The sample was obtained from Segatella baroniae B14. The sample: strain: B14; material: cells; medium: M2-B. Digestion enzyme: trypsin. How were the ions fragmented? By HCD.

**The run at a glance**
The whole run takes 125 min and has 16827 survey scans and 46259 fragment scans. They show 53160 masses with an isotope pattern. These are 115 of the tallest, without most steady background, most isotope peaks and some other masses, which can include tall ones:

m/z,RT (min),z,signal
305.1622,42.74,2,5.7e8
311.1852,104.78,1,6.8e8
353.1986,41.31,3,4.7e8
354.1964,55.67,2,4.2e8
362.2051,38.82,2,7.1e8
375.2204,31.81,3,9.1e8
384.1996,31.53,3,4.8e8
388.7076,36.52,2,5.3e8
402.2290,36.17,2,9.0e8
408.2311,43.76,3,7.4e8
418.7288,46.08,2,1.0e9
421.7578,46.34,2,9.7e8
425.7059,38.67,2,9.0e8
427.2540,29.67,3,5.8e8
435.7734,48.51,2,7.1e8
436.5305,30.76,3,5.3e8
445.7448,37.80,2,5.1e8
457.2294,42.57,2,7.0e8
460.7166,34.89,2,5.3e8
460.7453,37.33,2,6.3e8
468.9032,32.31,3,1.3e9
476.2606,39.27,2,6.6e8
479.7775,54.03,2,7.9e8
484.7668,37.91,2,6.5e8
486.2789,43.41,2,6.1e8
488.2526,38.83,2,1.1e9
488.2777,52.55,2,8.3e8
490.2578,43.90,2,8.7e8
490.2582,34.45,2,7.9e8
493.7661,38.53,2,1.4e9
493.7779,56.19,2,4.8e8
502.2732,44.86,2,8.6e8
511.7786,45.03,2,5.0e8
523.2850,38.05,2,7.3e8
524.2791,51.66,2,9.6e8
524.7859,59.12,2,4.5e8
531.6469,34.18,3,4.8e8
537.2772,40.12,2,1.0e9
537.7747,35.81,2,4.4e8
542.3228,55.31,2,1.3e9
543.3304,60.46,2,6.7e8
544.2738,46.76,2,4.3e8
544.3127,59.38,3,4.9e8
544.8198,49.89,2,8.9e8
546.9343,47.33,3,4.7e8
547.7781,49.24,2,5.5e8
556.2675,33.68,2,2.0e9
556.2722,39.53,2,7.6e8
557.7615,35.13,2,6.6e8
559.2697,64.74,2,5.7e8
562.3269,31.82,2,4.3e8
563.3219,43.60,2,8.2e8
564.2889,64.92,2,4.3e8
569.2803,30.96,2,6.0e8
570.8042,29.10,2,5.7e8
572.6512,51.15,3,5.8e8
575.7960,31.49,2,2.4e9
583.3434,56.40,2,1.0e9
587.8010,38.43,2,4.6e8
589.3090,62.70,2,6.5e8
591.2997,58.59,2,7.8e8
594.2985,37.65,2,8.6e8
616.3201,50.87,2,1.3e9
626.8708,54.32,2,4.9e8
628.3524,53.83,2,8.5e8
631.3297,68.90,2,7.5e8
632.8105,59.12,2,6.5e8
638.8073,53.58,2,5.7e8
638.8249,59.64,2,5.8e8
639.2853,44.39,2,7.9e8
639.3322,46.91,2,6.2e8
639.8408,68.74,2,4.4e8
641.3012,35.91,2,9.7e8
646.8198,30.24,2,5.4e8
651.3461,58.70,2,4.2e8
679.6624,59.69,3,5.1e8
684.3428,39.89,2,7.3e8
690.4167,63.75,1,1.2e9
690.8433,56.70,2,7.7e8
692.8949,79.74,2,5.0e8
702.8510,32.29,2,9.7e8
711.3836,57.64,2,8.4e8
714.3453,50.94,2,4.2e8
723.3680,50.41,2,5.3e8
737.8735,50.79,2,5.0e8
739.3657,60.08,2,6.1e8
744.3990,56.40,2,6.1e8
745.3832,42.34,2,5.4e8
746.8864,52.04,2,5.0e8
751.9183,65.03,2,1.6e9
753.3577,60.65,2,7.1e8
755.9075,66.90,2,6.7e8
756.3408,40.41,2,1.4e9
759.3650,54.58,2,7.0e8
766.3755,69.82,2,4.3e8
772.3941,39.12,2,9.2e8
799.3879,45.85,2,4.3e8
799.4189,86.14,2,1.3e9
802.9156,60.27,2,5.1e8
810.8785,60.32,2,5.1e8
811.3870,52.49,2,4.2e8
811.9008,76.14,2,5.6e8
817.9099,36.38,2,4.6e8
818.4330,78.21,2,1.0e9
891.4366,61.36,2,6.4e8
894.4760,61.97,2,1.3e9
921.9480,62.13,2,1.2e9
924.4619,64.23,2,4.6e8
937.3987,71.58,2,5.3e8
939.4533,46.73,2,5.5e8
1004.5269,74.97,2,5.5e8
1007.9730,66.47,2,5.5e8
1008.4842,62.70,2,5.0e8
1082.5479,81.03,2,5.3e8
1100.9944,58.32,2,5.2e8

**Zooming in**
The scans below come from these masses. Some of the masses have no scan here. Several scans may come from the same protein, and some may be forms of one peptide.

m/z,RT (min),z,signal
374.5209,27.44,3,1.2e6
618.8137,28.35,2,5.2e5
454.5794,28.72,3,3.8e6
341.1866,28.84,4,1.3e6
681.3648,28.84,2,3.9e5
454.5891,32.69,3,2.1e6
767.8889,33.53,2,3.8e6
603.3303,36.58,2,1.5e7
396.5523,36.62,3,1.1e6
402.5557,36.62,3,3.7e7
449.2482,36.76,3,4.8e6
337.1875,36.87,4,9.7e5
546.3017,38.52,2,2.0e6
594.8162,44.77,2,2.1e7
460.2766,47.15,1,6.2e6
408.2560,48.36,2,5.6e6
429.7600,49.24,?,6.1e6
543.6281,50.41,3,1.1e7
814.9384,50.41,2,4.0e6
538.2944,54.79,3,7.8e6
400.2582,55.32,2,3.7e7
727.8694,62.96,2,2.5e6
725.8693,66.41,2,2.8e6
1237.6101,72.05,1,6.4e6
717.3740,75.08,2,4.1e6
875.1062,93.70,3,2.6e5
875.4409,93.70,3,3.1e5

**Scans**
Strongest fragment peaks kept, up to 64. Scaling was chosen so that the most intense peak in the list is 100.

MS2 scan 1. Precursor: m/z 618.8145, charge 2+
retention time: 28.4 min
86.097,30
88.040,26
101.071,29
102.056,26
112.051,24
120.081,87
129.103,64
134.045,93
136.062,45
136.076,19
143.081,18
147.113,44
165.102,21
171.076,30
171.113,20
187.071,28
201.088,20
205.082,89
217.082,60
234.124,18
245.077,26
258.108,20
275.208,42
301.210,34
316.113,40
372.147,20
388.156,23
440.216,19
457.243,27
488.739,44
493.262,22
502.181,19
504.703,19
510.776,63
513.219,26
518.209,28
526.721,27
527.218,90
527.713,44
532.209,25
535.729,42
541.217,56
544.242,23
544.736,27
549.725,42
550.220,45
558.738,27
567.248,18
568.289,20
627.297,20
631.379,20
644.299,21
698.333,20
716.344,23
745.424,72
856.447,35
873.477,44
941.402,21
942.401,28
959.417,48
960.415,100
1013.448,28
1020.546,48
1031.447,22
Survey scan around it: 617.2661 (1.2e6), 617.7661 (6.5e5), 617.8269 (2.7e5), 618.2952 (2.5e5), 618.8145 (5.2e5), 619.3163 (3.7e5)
Best candidate: no confident match

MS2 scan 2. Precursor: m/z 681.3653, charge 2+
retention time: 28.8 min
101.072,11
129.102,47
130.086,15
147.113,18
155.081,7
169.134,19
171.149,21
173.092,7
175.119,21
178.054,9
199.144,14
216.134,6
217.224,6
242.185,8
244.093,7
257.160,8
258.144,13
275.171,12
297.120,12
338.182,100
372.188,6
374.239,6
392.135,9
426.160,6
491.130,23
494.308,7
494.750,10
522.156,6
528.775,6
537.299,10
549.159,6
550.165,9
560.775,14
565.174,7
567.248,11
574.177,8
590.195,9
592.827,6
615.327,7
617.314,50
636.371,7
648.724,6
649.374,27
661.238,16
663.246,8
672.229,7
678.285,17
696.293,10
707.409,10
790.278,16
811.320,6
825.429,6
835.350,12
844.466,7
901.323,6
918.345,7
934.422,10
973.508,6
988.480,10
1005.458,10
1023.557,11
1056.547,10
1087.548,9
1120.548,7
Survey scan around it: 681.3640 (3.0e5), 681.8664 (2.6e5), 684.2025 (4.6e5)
Best candidate: LKM[Oxidation]EHAVYVQK
Chance of being right: 99%
Other candidates: n/a
Interpreted peaks:
147.113	y1
275.171	y2
374.239	y3
537.299	y4
636.371	y5
707.409	y6
844.466	y7
973.508	y8
1120.548	y9
560.775	y9++
242.185	b2
825.429	b7
988.480	b8
494.750	b8++
1087.548	b9
129.102	y1-H2O
130.086	y1-NH3
257.160	y2-H2O
258.144	y2-NH3
1056.547	y9-CH4SO
528.775	y9-CH4SO++
1023.557	b9-CH4SO
101.072	Imm-Q

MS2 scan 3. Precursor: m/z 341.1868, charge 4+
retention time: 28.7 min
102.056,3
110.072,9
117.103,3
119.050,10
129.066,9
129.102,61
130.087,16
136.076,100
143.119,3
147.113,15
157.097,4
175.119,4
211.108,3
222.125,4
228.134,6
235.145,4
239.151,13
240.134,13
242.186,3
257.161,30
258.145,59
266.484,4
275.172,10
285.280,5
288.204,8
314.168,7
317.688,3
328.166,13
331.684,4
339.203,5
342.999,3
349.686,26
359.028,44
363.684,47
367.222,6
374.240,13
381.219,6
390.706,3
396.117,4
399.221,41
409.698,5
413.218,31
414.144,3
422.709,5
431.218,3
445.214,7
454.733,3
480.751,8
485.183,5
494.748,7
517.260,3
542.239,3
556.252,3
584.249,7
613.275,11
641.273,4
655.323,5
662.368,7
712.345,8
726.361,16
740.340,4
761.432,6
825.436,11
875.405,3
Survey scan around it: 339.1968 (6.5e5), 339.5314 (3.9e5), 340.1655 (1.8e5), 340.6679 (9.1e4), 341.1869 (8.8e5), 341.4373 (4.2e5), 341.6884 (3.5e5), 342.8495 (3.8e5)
Same neutral mass as scan 2, at another charge and at about the same time. Recurring here: scan 2's b2, b7, b8++, y1, y2 and y3.
Best candidate: LKM[Oxidation]EHAVYVQK
Chance of being right: 99%
Other candidates: n/a
Interpreted peaks:
147.113	y1
275.172	y2
374.240	y3
242.186	b2
655.323	b5
328.166	b5++
726.361	b6
363.684	b6++
825.436	b7
413.218	b7++
494.748	b8++
129.102	y1-H2O
130.087	y1-NH3
257.161	y2-H2O
258.145	y2-NH3
761.432	b7-CH4SO
228.134	internal-VQ
414.144	internal-M[Oxidation]EH
485.183	internal-M[Oxidation]EHA
542.239	internal-KM[Oxidation]EH
102.056	Imm-E
110.072	Imm-H
136.076	Imm-Y

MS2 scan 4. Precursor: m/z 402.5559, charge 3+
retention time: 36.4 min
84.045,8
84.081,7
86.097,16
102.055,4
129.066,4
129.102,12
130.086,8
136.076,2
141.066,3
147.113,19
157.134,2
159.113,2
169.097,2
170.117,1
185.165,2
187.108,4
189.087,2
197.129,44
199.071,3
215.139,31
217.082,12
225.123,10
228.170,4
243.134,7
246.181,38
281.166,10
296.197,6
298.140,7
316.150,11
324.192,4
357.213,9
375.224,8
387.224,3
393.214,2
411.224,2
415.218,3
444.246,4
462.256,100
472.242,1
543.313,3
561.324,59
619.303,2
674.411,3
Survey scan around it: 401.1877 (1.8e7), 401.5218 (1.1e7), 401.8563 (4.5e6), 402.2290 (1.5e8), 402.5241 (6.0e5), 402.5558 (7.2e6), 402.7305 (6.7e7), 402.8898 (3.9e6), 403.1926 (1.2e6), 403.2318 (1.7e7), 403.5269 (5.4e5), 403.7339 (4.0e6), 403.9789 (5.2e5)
Best candidate: QQYDKPSVLK
Chance of being right: 55%
Other candidates: another sequence or form (confidence 45%)
Interpreted peaks:
147.113	y1
129.102	y1-H2O
130.086	y1-NH3
215.139	y4-NH3++
84.045	Imm-Q-NH3
84.081	Imm-K-NH3
86.097	Imm-L/I
136.076	Imm-Y
Likely also present: ELVSEVK/2 at m/z 402.23, with b2 243.134, y2 246.181, y3 375.224, y4 462.256, y5 561.324, y6 674.411

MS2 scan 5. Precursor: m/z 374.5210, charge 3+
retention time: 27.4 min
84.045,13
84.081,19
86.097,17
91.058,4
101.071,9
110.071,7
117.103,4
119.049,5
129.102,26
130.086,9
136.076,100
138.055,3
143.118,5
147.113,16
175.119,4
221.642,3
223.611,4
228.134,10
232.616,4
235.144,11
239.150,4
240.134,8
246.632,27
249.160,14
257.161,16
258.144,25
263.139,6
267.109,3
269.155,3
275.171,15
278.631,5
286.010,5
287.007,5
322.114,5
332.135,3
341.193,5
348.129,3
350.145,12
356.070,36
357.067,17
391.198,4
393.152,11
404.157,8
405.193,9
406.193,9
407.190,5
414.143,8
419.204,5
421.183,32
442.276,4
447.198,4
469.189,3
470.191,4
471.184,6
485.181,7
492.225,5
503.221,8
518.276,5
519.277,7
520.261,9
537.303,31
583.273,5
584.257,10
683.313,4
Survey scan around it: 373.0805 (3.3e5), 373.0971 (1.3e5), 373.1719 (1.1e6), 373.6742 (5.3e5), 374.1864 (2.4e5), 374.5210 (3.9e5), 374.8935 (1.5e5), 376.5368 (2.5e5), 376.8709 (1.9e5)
Best candidate: M[Oxidation]EHAVYVQK at M+1
Chance of being right: 90%
Other candidates: MEH[Oxidation]AVYVQK at M+1 (confidence 10%)
Interpreted peaks, taking the likeliest candidate:
147.113	y1
275.171	y2
537.303	y4
269.155	y4++
414.143	b3
485.181	b4
129.102	y1-H2O
130.086	y1-NH3
257.161	y2-H2O
258.144	y2-NH3
350.145	b3-CH4SO
421.183	b4-CH4SO
683.313	b6-CH4SO
391.198	internal-YVQ
84.045	Imm-E-H2O
84.081	Imm-K-NH3
101.071	Imm-Q
110.071	Imm-H
136.076	Imm-Y

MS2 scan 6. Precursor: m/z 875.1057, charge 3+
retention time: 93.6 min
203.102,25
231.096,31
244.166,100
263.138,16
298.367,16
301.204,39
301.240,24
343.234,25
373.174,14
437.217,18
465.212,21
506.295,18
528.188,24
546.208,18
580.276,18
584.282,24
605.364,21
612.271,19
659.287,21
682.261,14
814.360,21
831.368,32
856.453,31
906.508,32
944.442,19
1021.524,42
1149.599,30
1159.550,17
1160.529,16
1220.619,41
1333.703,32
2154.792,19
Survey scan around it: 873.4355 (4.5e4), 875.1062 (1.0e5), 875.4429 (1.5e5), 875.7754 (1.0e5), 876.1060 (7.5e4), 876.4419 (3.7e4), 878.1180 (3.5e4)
Best candidate: TEEDAITALNTMLAQDGLMVYVPK
Chance of being right: 99%
Other candidates: n/a
Interpreted peaks:
244.166	y2
343.234	y3
506.295	y4
605.364	y5
906.508	y8
1021.524	y9
1149.599	y10
1220.619	y11
1333.703	y12
231.096	b2
546.208	b5
659.287	b6
831.368	b8
944.442	b9
1159.550	b11
528.188	b5-H2O
203.102	a2
263.138	internal-VY

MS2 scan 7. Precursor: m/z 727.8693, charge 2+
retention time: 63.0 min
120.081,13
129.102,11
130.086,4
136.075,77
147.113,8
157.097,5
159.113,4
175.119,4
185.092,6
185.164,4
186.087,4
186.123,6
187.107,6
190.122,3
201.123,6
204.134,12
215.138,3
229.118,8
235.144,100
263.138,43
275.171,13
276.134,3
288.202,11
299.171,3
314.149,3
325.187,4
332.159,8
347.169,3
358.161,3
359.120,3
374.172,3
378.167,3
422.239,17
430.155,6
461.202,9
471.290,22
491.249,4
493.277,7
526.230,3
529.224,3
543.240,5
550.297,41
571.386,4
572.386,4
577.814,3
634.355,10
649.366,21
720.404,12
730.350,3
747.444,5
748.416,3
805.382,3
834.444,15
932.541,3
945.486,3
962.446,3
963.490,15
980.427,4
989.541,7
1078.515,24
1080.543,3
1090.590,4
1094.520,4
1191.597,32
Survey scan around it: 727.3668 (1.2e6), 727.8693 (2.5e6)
Best candidate: YVLDENAVGAFAGK at M+1
Chance of being right: 99%
Other candidates: n/a
Interpreted peaks:
147.113	y1
204.134	y2
275.171	y3
422.239	y4
493.277	y5
550.297	y6
649.366	y7
325.187	y7++
720.404	y8
834.444	y9
963.490	y10
1078.515	y11
1191.597	y12
263.138	b2
491.249	b4
129.102	y1-H2O
130.086	y1-NH3
186.123	y2-H2O
187.107	y2-NH3
945.486	y10-H2O
235.144	a2
157.097	internal-VG
186.087	internal-NA
201.123	internal-LD-CO
229.118	internal-LD
276.134	internal-GAF
299.171	internal-AVGA
347.169	internal-GAFA
358.161	internal-LDE
359.120	internal-DEN
430.155	internal-DENA
120.081	Imm-F
136.075	Imm-Y

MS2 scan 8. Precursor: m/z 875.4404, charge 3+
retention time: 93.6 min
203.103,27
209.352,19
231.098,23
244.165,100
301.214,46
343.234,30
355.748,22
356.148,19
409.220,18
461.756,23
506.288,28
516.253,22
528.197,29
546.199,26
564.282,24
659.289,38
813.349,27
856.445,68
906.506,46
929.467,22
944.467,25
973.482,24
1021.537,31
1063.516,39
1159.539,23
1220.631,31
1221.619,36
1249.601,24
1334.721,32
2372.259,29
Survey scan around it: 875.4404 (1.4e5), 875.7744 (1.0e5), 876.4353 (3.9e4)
Best candidate: TEEDAITALNTMLAQDGLMVYVPK at M+1
Chance of being right: 85%
Other candidates: another sequence or form (confidence 15%)
Interpreted peaks:
244.165	y2
343.234	y3
506.288	y4
906.506	y8
1021.537	y9
1220.631	y11
231.098	b2
546.199	b5
659.289	b6
944.467	b9
1159.539	b11
528.197	b5-H2O
813.349	b8-H2O
203.103	a2

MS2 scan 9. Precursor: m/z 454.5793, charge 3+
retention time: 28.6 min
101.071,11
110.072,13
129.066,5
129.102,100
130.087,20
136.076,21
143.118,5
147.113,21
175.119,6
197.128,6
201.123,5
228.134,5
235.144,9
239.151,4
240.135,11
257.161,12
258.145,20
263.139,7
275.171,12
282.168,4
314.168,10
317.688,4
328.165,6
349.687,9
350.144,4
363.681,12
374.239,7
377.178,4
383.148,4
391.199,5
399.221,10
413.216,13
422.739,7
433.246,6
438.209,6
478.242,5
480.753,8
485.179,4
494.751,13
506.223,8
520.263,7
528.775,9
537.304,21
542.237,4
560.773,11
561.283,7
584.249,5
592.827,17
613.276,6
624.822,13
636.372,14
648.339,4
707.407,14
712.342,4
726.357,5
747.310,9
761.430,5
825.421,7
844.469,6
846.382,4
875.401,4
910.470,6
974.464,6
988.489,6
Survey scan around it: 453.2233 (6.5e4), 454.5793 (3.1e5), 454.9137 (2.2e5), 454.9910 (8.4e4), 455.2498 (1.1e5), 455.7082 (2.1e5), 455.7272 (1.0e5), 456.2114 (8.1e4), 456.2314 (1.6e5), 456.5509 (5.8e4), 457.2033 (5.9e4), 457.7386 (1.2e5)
Same neutral mass as scan 2, at another charge and at about the same time. Recurring here: that scan's y1, y2, y3, y4, y5, y6, y7 and y9++.
Best candidate: LKM[Oxidation]EHAVYVQK
Chance of being right: 99%
Other candidates: n/a
Interpreted peaks:
147.113	y1
275.171	y2
374.239	y3
537.304	y4
636.372	y5
707.407	y6
844.469	y7
422.739	y7++
560.773	y9++
624.822	y10++
328.165	b5++
726.357	b6
363.681	b6++
825.421	b7
413.216	b7++
988.489	b8
494.751	b8++
129.102	y1-H2O
130.087	y1-NH3
257.161	y2-H2O
258.145	y2-NH3
528.775	y9-CH4SO++
592.827	y10-CH4SO++
761.430	b7-CH4SO
433.246	precursor-CH4SO+++
228.134	internal-VQ
235.144	internal-VY-CO
263.139	internal-VY
391.199	internal-YVQ
485.179	internal-M[Oxidation]EHA
542.237	internal-KM[Oxidation]EH
101.071	Imm-Q
110.072	Imm-H
136.076	Imm-Y

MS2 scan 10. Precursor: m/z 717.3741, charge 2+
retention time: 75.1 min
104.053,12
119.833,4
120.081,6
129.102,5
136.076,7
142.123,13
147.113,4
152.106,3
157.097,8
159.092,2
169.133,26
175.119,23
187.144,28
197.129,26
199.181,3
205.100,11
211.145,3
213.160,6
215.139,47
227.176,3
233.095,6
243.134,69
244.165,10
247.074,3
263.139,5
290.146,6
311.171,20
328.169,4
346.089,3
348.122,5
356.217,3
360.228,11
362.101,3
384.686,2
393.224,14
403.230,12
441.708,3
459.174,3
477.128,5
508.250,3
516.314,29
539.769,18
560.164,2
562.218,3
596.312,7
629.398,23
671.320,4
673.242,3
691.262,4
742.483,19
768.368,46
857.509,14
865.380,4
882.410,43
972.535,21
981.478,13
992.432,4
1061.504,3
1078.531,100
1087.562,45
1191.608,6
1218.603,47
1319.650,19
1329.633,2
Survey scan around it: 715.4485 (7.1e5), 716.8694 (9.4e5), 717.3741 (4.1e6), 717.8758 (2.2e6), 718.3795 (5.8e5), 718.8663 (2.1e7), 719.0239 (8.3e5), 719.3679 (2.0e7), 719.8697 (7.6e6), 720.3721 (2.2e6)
Best candidate: LEIPVNPYDAFR
Chance of being right: 99%
Other candidates: n/a
Interpreted peaks:
175.119	y1
393.224	y3
508.250	y4
671.320	y5
768.368	y6
384.686	y6++
882.410	y7
441.708	y7++
981.478	y8
1078.531	y9
539.769	y9++
1191.608	y10
596.312	y10++
243.134	b2
356.217	b3
865.380	y7-NH3
1061.504	y9-NH3
215.139	a2
169.133	internal-PV-CO
197.129	internal-PV
211.145	internal-IP
311.171	internal-PVN
120.081	Imm-F
136.076	Imm-Y

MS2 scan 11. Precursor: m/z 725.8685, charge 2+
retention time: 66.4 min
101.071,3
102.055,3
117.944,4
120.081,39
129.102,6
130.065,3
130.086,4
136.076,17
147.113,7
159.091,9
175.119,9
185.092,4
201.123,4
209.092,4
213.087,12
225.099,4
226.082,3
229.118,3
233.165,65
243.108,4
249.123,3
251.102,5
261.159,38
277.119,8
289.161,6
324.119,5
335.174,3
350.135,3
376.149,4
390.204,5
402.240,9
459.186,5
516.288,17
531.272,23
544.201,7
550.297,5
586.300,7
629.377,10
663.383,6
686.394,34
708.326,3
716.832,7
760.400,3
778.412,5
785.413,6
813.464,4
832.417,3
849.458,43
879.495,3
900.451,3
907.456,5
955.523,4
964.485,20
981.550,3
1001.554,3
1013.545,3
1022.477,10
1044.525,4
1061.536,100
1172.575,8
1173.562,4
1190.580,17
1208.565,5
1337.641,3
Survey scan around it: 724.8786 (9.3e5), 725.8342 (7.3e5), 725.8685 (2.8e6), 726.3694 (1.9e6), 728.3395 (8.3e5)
Best candidate: LFEPDYGLNLNR
Chance of being right: 99%
Other candidates: n/a
Interpreted peaks:
175.119	y1
289.161	y2
516.288	y4
629.377	y5
686.394	y6
849.458	y7
964.485	y8
1061.536	y9
531.272	y9++
1190.580	y10
1337.641	y11
261.159	b2
390.204	b3
1172.575	y10-H2O
1173.562	y10-NH3
233.165	a2
185.092	internal-PD-CO
213.087	internal-PD
249.123	internal-FE-CO
277.119	internal-FE
376.149	internal-PDY
102.055	Imm-E
120.081	Imm-F
136.076	Imm-Y

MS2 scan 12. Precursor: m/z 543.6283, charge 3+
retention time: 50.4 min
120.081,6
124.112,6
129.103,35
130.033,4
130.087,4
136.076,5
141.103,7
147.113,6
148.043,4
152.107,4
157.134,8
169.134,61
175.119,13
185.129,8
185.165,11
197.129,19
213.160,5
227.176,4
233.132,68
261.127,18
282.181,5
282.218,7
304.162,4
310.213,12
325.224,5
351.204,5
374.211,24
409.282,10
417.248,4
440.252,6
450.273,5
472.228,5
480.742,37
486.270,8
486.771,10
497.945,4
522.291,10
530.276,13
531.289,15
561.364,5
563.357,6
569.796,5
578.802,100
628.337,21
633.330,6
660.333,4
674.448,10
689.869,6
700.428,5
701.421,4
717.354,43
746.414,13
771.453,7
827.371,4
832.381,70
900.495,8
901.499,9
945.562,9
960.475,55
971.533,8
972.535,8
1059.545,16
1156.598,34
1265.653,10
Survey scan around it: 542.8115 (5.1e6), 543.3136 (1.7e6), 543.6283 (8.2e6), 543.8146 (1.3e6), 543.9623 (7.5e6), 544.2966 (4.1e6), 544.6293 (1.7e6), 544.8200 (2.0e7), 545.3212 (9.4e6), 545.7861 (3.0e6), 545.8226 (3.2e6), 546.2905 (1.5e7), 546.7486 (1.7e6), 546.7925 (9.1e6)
Best candidate: M[Oxidation]IIVPVKDGENIER
Chance of being right: 99%
Other candidates: n/a
Interpreted peaks:
175.119	y1
304.162	y2
417.248	y3
531.289	y4
660.333	y5
717.354	y6
832.381	y7
960.475	y8
480.742	y8++
1059.545	y9
530.276	y9++
1156.598	y10
578.802	y10++
628.337	y11++
261.127	b2
374.211	b3
472.228	y8-NH3++
569.796	y10-H2O++
197.129	b2-CH4SO
310.213	b3-CH4SO
409.282	b4-CH4SO
233.132	a2
522.291	precursor-CH4SO+++
185.165	internal-IV-CO
213.160	internal-IV
227.176	internal-II
325.224	internal-PVK
440.252	internal-PVKD
Likely also present: IAEAHLVGFK/2 at m/z 542.81, with y1 147.113, b2 185.129, y3 351.204, y4 450.273, y5 563.357, y7 771.453, y8 900.495, y9 971.533

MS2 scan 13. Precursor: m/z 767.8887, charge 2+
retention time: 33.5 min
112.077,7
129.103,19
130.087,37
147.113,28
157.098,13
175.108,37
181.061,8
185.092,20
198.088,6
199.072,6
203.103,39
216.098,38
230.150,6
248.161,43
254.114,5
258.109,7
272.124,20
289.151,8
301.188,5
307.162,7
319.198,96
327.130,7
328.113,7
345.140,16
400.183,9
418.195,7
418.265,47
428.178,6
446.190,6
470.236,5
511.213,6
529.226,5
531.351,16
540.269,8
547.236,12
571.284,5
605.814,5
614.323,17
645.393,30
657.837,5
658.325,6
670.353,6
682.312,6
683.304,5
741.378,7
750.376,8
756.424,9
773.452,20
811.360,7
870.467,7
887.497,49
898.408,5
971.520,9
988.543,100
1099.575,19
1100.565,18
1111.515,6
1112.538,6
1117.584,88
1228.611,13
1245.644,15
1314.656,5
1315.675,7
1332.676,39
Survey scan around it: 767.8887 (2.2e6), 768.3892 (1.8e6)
Best candidate: TTSQETNQNLVATK
Chance of being right: 99%
Other candidates: n/a
Interpreted peaks:
147.113	y1
248.161	y2
319.198	y3
418.265	y4
531.351	y5
645.393	y6
773.452	y7
887.497	y8
988.543	y9
1117.584	y10
1245.644	y11
1332.676	y12
203.103	b2
418.195	b4
547.236	b5
129.103	y1-H2O
130.087	y1-NH3
230.150	y2-H2O
301.188	y3-H2O
756.424	y7-NH3
870.467	y8-NH3
971.520	y9-NH3
1099.575	y10-H2O
1100.565	y10-NH3
1228.611	y11-NH3
614.323	y11-H2O++
1314.656	y12-H2O
657.837	y12-H2O++
658.325	y12-NH3++
185.092	b2-H2O
272.124	b3-H2O
400.183	b4-H2O
529.226	b5-H2O
175.108	a2
198.088	internal-SQ-H2O
216.098	internal-SQ
258.109	internal-QE
327.130	internal-SQE-H2O
345.140	internal-SQE
446.190	internal-TSQE
470.236	internal-NQNL

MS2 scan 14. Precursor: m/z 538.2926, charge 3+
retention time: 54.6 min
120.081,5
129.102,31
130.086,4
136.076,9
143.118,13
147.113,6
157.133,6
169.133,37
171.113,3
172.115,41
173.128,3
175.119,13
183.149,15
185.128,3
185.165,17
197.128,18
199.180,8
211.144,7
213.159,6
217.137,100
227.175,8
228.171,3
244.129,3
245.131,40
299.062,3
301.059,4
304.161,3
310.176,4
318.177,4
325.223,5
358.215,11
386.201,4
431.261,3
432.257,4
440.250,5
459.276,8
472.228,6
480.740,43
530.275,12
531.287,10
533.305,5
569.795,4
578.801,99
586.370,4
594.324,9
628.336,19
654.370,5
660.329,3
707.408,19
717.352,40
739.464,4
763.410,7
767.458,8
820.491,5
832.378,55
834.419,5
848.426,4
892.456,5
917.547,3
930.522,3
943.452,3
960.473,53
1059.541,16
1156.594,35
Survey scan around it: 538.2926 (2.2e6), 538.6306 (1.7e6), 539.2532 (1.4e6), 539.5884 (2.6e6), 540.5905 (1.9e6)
Against scan 12, this peptide measures about 16.01 Da lighter. Recurring here: that scan's y7, y8, y8++, y9, y9++, y10, y10++ and y11++.
Best candidate: MIIVPVKDGENIER
Chance of being right: 99%
Other candidates: n/a
Interpreted peaks:
175.119	y1
304.161	y2
531.287	y4
660.329	y5
717.352	y6
832.378	y7
960.473	y8
480.740	y8++
1059.541	y9
530.275	y9++
1156.594	y10
578.801	y10++
628.336	y11++
245.131	b2
358.215	b3
943.452	y8-NH3
472.228	y8-NH3++
569.795	y10-H2O++
440.250	b8-NH3++
217.137	a2
169.133	internal-VP-CO
185.165	internal-IV-CO
197.128	internal-VP
199.180	internal-II-CO
213.159	internal-IV
227.175	internal-II
228.171	internal-VK
244.129	internal-KD
325.223	internal-PVK
Likely also present: GTPIIYINGK/2 at m/z 538.31, with y1 147.113, y3 318.177, y4 431.261, y5 594.324, y6 707.408, y7 820.491, y8 917.547

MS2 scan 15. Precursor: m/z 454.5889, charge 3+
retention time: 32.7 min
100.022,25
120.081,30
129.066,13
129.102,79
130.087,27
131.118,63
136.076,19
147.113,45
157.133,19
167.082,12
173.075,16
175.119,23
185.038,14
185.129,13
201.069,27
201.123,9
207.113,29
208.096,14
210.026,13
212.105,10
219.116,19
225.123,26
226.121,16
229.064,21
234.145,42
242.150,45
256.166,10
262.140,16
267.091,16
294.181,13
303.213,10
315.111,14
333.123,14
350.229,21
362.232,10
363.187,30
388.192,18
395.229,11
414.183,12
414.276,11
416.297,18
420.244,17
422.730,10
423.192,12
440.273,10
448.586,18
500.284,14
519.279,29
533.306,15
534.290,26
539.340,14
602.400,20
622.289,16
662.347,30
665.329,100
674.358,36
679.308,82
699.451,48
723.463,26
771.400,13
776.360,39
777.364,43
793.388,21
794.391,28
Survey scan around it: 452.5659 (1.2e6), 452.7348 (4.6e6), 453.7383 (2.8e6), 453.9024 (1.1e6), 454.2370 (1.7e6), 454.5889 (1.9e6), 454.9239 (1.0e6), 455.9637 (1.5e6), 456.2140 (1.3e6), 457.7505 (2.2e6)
Best candidate: QQYDKPSVLKR
Chance of being right: 90%
Other candidates: n/a
Interpreted peaks:
175.119	y1
303.213	y2
416.297	y3
602.400	y5
699.451	y6
350.229	y6++
414.276	y7++
448.586	precursor-H2O+++
136.076	Imm-Y

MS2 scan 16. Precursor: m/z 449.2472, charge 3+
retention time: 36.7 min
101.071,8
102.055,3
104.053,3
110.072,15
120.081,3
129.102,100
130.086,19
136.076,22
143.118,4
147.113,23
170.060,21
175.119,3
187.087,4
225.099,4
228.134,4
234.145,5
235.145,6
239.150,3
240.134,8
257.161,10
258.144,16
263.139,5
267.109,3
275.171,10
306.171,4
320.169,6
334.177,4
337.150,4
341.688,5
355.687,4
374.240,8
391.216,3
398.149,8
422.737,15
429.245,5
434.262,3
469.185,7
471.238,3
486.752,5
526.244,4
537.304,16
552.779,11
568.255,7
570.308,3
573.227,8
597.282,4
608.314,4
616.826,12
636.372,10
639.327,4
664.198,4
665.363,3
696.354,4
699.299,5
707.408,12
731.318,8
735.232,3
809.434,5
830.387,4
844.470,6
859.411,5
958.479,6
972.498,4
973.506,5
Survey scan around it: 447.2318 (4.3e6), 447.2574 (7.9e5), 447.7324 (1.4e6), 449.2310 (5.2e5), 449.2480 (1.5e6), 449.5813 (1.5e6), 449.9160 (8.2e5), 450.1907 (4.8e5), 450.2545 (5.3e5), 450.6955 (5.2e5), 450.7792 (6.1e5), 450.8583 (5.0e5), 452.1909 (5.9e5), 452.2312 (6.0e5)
Relative to scan 2, the neutral mass is about 16.00 Da lighter. The peaks in common include that scan's y1, y2, y3, y4, y5, y6, y7 and y8. Shifted by that mass, divided by the ion's charge: scan 2's b7 to 809.434, b8 to 972.498, b8++ to 486.752, y9++ to 552.779.
Best candidate: LKMEHAVYVQK
Chance of being right: 99%
Other candidates: n/a
Interpreted peaks:
147.113	y1
275.171	y2
374.240	y3
537.304	y4
636.372	y5
707.408	y6
844.470	y7
422.737	y7++
973.506	y8
552.779	y9++
616.826	y10++
639.327	b5
320.169	b5++
355.687	b6++
809.434	b7
972.498	b8
486.752	b8++
129.102	y1-H2O
130.086	y1-NH3
257.161	y2-H2O
258.144	y2-NH3
608.314	y10-NH3++
228.134	internal-VQ
235.145	internal-VY-CO
263.139	internal-VY
267.109	internal-EH
334.177	internal-AVY
398.149	internal-MEH
469.185	internal-MEHA
471.238	internal-HAVY
526.244	internal-KMEH
101.071	Imm-Q
102.055	Imm-E
104.053	Imm-M
110.072	Imm-H
136.076	Imm-Y

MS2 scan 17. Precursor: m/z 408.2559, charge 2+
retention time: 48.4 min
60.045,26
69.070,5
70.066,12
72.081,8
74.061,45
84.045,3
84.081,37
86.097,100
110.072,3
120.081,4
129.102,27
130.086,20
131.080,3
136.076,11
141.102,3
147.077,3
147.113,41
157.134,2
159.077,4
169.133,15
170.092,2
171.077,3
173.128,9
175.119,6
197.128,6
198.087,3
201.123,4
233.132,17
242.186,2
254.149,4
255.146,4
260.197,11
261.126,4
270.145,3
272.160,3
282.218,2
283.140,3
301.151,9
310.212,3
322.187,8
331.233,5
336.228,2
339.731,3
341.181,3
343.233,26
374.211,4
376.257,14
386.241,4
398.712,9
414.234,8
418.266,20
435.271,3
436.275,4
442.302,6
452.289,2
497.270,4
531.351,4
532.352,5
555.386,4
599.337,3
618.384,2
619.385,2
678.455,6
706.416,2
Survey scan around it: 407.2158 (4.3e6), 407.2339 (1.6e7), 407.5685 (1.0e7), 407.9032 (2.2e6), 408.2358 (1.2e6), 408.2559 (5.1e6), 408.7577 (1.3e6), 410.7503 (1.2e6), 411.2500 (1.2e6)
Relative to scan 12, this peptide measures about 813.37 Da lighter. Recurring here: that scan's b2 and b3. Shifted by that mass: that scan's y8 to 147.113 (y1 here), y10 to 343.233 (y3 here).
Best candidate: M[Oxidation]IIVPVK
Chance of being right: 98%
Other candidates: n/a
Interpreted peaks:
147.113	y1
343.233	y3
442.302	y4
555.386	y5
261.126	b2
374.211	b3
129.102	y1-H2O
130.086	y1-NH3
197.128	b2-CH4SO
310.212	b3-CH4SO
233.132	a2
376.257	precursor-CH4SO++
70.066	Imm-P
72.081	Imm-V
84.081	Imm-K-NH3
86.097	Imm-L/I
Likely also present: KGDLTSSISAIK/3 at m/z 407.23, with y2 260.197, b3 301.151, y3 331.233, b4 414.234, y4 418.266, y5 531.351, y6 618.384

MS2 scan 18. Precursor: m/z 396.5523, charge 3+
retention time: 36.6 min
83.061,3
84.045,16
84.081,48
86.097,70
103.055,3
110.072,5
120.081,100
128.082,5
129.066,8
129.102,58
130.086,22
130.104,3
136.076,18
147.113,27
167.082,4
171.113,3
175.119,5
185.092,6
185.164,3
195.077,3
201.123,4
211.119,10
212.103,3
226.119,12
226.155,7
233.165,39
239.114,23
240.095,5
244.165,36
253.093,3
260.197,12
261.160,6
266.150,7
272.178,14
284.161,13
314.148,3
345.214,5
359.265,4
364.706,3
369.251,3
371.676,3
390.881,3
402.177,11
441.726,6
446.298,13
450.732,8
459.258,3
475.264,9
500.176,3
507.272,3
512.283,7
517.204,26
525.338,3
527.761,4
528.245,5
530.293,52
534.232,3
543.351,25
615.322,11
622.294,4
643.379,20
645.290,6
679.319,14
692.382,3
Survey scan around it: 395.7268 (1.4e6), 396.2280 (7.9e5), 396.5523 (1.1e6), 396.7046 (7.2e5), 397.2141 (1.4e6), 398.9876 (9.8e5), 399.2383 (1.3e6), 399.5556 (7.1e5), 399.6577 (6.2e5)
Best candidate: QQYD[Dehydrated]KPSVLK
Chance of being right: 85%
Other candidates: another sequence or form (confidence 15%)
Interpreted peaks:
147.113	y1
260.197	y2
359.265	y3
446.298	y4
543.351	y5
272.178	y5++
530.293	y9++
517.204	b4
371.676	b6++
129.102	y1-H2O
130.086	y1-NH3
525.338	y5-H2O
239.114	b2-H2O
240.095	b2-NH3
402.177	b3-H2O
500.176	b4-NH3
314.148	b5-H2O++
266.150	internal-PSV-H2O
284.161	internal-PSV
84.045	Imm-Q-NH3
84.081	Imm-K-NH3
86.097	Imm-L/I
136.076	Imm-Y
130.104	y1-H2O isotope

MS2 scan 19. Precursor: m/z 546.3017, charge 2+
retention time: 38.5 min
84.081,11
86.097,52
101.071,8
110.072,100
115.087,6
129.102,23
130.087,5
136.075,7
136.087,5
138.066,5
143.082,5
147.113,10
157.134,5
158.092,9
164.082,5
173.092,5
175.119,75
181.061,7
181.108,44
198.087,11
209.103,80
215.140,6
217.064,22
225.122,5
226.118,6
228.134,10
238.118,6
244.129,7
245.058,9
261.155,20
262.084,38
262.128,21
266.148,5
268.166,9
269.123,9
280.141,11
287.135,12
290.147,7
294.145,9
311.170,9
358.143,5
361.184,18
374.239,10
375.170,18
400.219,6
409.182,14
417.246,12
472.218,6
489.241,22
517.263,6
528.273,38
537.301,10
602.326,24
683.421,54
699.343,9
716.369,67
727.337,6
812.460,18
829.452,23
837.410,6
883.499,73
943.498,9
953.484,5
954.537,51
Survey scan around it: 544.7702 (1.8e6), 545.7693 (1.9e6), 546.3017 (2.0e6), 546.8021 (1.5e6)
Best candidate: HAAEPLNAIR
Chance of being right: 99%
Other candidates: n/a
Interpreted peaks:
175.119	y1
683.421	y6
812.460	y7
883.499	y8
954.537	y9
209.103	b2
280.141	b3
409.182	b4
158.092	y1-NH3
262.128	b3-H2O
181.108	a2
537.301	precursor-H2O++
115.087	internal-AA-CO
143.082	internal-AA
228.134	internal-LN
86.097	Imm-L/I
110.072	Imm-H

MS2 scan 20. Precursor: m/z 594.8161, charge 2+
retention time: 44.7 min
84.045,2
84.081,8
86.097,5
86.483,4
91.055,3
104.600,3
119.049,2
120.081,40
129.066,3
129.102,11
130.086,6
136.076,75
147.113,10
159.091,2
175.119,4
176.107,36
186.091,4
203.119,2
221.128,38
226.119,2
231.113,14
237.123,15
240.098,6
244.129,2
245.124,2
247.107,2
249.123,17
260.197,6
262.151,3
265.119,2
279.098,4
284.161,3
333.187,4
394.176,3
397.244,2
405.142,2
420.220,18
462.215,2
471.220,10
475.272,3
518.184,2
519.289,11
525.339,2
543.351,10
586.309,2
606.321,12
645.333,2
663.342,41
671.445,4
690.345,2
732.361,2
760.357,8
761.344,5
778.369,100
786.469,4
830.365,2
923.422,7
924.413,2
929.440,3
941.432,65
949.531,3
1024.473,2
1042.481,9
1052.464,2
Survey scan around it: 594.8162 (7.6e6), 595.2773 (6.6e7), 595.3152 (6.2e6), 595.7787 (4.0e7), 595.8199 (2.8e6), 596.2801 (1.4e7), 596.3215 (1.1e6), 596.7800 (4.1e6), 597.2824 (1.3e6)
Against scan 18, the neutral mass is about 0.98 Da heavier. The peaks in common include scan 18's y1, y2 and y5. Moved by the same mass: scan 18's b4 to 518.184.
Best candidate: [Gln->pyro-Glu]-QQYDKPSVLK
Chance of being right: 99%
Other candidates: n/a
Interpreted peaks:
147.113	y1
260.197	y2
543.351	y5
671.445	y6
786.469	y7
949.531	y8
475.272	y8++
240.098	b2
518.184	b4
830.365	b7
929.440	b8
129.102	y1-H2O
130.086	y1-NH3
525.339	y5-H2O
84.045	a1
586.309	precursor-NH3++
284.161	internal-PSV
397.244	internal-PSVL
84.081	Imm-K-NH3
86.097	Imm-L/I
136.076	Imm-Y

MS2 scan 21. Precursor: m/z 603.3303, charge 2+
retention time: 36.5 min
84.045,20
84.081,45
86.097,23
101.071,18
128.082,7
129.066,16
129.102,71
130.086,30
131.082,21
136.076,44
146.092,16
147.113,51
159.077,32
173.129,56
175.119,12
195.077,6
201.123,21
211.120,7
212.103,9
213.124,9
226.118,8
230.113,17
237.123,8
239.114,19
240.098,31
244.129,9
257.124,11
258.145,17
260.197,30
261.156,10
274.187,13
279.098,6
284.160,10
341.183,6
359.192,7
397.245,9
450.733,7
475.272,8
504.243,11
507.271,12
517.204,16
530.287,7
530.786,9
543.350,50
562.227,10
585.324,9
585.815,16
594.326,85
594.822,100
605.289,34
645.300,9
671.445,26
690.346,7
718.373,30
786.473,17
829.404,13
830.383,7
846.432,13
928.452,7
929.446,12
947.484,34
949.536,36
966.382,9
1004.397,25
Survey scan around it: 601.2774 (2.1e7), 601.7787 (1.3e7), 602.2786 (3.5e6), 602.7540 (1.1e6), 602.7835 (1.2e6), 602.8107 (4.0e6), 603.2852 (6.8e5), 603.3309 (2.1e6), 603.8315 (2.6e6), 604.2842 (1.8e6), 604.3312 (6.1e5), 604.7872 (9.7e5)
Against scan 20, this peptide measures about 17.03 Da heavier. Recurring here: scan 20's y1, y2, y5, y6, y7, y8 and y8++. Moved by the same mass: that scan's b2 to 257.124.
Best candidate: QQYDKPSVLK
Chance of being right: 99%
Other candidates: n/a
Interpreted peaks:
147.113	y1
260.197	y2
543.350	y5
671.445	y6
786.473	y7
949.536	y8
475.272	y8++
257.124	b2
129.102	y1-H2O
130.086	y1-NH3
530.786	y9-NH3++
239.114	b2-H2O
240.098	b2-NH3
517.204	b4-H2O
645.300	b5-H2O
928.452	b8-H2O
101.071	a1
594.326	precursor-H2O++
594.822	precursor-NH3++
244.129	internal-DK
279.098	internal-YD
284.160	internal-PSV
341.183	internal-DKP
397.245	internal-PSVL
84.045	Imm-Q-NH3
84.081	Imm-K-NH3
86.097	Imm-L/I
136.076	Imm-Y
Likely also present: SAVTQITNENK/2 at m/z 602.81, with b2 159.077, b3 258.145, y2 261.156, b4 359.192, y4 504.243, y5 605.289, y6 718.373, y7 846.432, y8 947.484

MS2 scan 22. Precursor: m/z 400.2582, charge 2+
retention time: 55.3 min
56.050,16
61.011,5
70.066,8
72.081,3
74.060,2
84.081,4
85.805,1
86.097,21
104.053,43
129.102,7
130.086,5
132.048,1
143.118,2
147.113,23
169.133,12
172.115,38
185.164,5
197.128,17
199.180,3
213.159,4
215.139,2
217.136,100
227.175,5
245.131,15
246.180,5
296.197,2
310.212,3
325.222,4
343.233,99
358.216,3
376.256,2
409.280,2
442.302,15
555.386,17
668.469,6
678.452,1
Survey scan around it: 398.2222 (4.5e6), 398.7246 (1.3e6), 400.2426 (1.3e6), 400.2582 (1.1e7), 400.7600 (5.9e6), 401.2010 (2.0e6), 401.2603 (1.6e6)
Compared with scan 17, this peptide measures about 16.00 Da lighter. The peaks in common include that scan's y1, y3, y4 and y5. Shifted by that mass: scan 17's b2 to 245.131, b3 to 358.216.
Best candidate: MIIVPVK
Chance of being right: 99%
Other candidates: n/a
Interpreted peaks:
147.113	y1
246.180	y2
343.233	y3
442.302	y4
555.386	y5
668.469	y6
245.131	b2
358.216	b3
129.102	y1-H2O
130.086	y1-NH3
325.222	y3-H2O
217.136	a2
169.133	internal-VP-CO
185.164	internal-IV-CO
197.128	internal-VP
199.180	internal-II-CO
213.159	internal-IV
227.175	internal-II
296.197	internal-VPV
310.212	internal-IVP
409.280	internal-IVPV
70.066	Imm-P
72.081	Imm-V
84.081	Imm-K-NH3
86.097	Imm-L/I
104.053	Imm-M

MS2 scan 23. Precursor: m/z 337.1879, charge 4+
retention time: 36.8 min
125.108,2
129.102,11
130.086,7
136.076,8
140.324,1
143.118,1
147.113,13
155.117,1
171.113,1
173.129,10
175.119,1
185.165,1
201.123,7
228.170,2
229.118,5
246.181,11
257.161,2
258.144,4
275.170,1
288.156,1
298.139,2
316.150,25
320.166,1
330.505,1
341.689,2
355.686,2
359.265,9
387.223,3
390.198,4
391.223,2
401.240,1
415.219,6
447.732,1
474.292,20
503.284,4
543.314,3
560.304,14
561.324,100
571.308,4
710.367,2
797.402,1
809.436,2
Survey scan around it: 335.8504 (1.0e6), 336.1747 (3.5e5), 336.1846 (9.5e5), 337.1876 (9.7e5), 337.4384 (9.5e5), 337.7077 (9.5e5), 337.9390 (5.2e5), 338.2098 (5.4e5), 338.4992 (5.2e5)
Same neutral mass as scan 16, in a different charge state and at about the same time. The peaks in common include scan 16's b5++, b6++, b7, y1 and y2.
Best candidate: LKMEHAVYVQK
Chance of being right: 90%
Other candidates: n/a
Interpreted peaks:
147.113	y1
275.170	y2
320.166	b5++
710.367	b6
355.686	b6++
809.436	b7
129.102	y1-H2O
130.086	y1-NH3
257.161	y2-H2O
258.144	y2-NH3
136.076	Imm-Y

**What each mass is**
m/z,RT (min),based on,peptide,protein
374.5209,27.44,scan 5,M[Oxidation]EHAVYVQK at M+1 (site uncertain),rpsU
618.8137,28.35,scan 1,not assigned,-
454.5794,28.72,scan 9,LKM[Oxidation]EHAVYVQK,rpsU
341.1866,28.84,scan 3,LKM[Oxidation]EHAVYVQK,rpsU
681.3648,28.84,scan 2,LKM[Oxidation]EHAVYVQK,rpsU
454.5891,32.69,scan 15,QQYDKPSVLKR,rpsU
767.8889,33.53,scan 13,TTSQETNQNLVATK,sufD
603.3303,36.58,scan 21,QQYDKPSVLK,rpsU
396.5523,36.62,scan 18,QQYD[Dehydrated]KPSVLK,rpsU
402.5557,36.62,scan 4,QQYDKPSVLK (uncertain),"rpsU, if the peptide is right"
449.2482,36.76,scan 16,LKMEHAVYVQK,rpsU
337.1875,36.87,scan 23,LKMEHAVYVQK,rpsU
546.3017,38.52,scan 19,HAAEPLNAIR,sufD
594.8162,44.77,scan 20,[Gln->pyro-Glu]-QQYDKPSVLK,rpsU
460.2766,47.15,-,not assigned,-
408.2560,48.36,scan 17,M[Oxidation]IIVPVK,rpsU
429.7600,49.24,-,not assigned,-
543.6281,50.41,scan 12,M[Oxidation]IIVPVKDGENIER,rpsU
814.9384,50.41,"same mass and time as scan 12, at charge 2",M[Oxidation]IIVPVKDGENIER,rpsU
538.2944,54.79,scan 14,MIIVPVKDGENIER,rpsU
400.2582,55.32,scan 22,MIIVPVK,rpsU
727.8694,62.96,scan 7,YVLDENAVGAFAGK at M+1,sufD
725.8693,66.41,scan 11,LFEPDYGLNLNR,sufD
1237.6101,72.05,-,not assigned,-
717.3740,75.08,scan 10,LEIPVNPYDAFR,sufD
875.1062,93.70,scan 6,TEEDAITALNTMLAQDGLMVYVPK,sufD
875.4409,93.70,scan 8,TEEDAITALNTMLAQDGLMVYVPK at M+1,sufD

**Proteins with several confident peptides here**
- Scans 2, 3, 5, 9, 12, 14, 15, 16, 17, 18, 20, 21, 22 and 23: 6 peptides of Small ribosomal subunit protein bS21 (rpsU, D8DU28, Segatella baroniae). These scans cover residues 1-14 and 36-57 of its 63 residues. Scan 4 may belong here too.
- Scans 6, 7, 8, 10, 11, 13 and 19: 6 peptides of FeS assembly protein SufD (sufD, D8DXH6, Segatella baroniae). These scans cover residues 5-14, 42-65, 123-146, 302-315 and 325-338 of its 431 residues.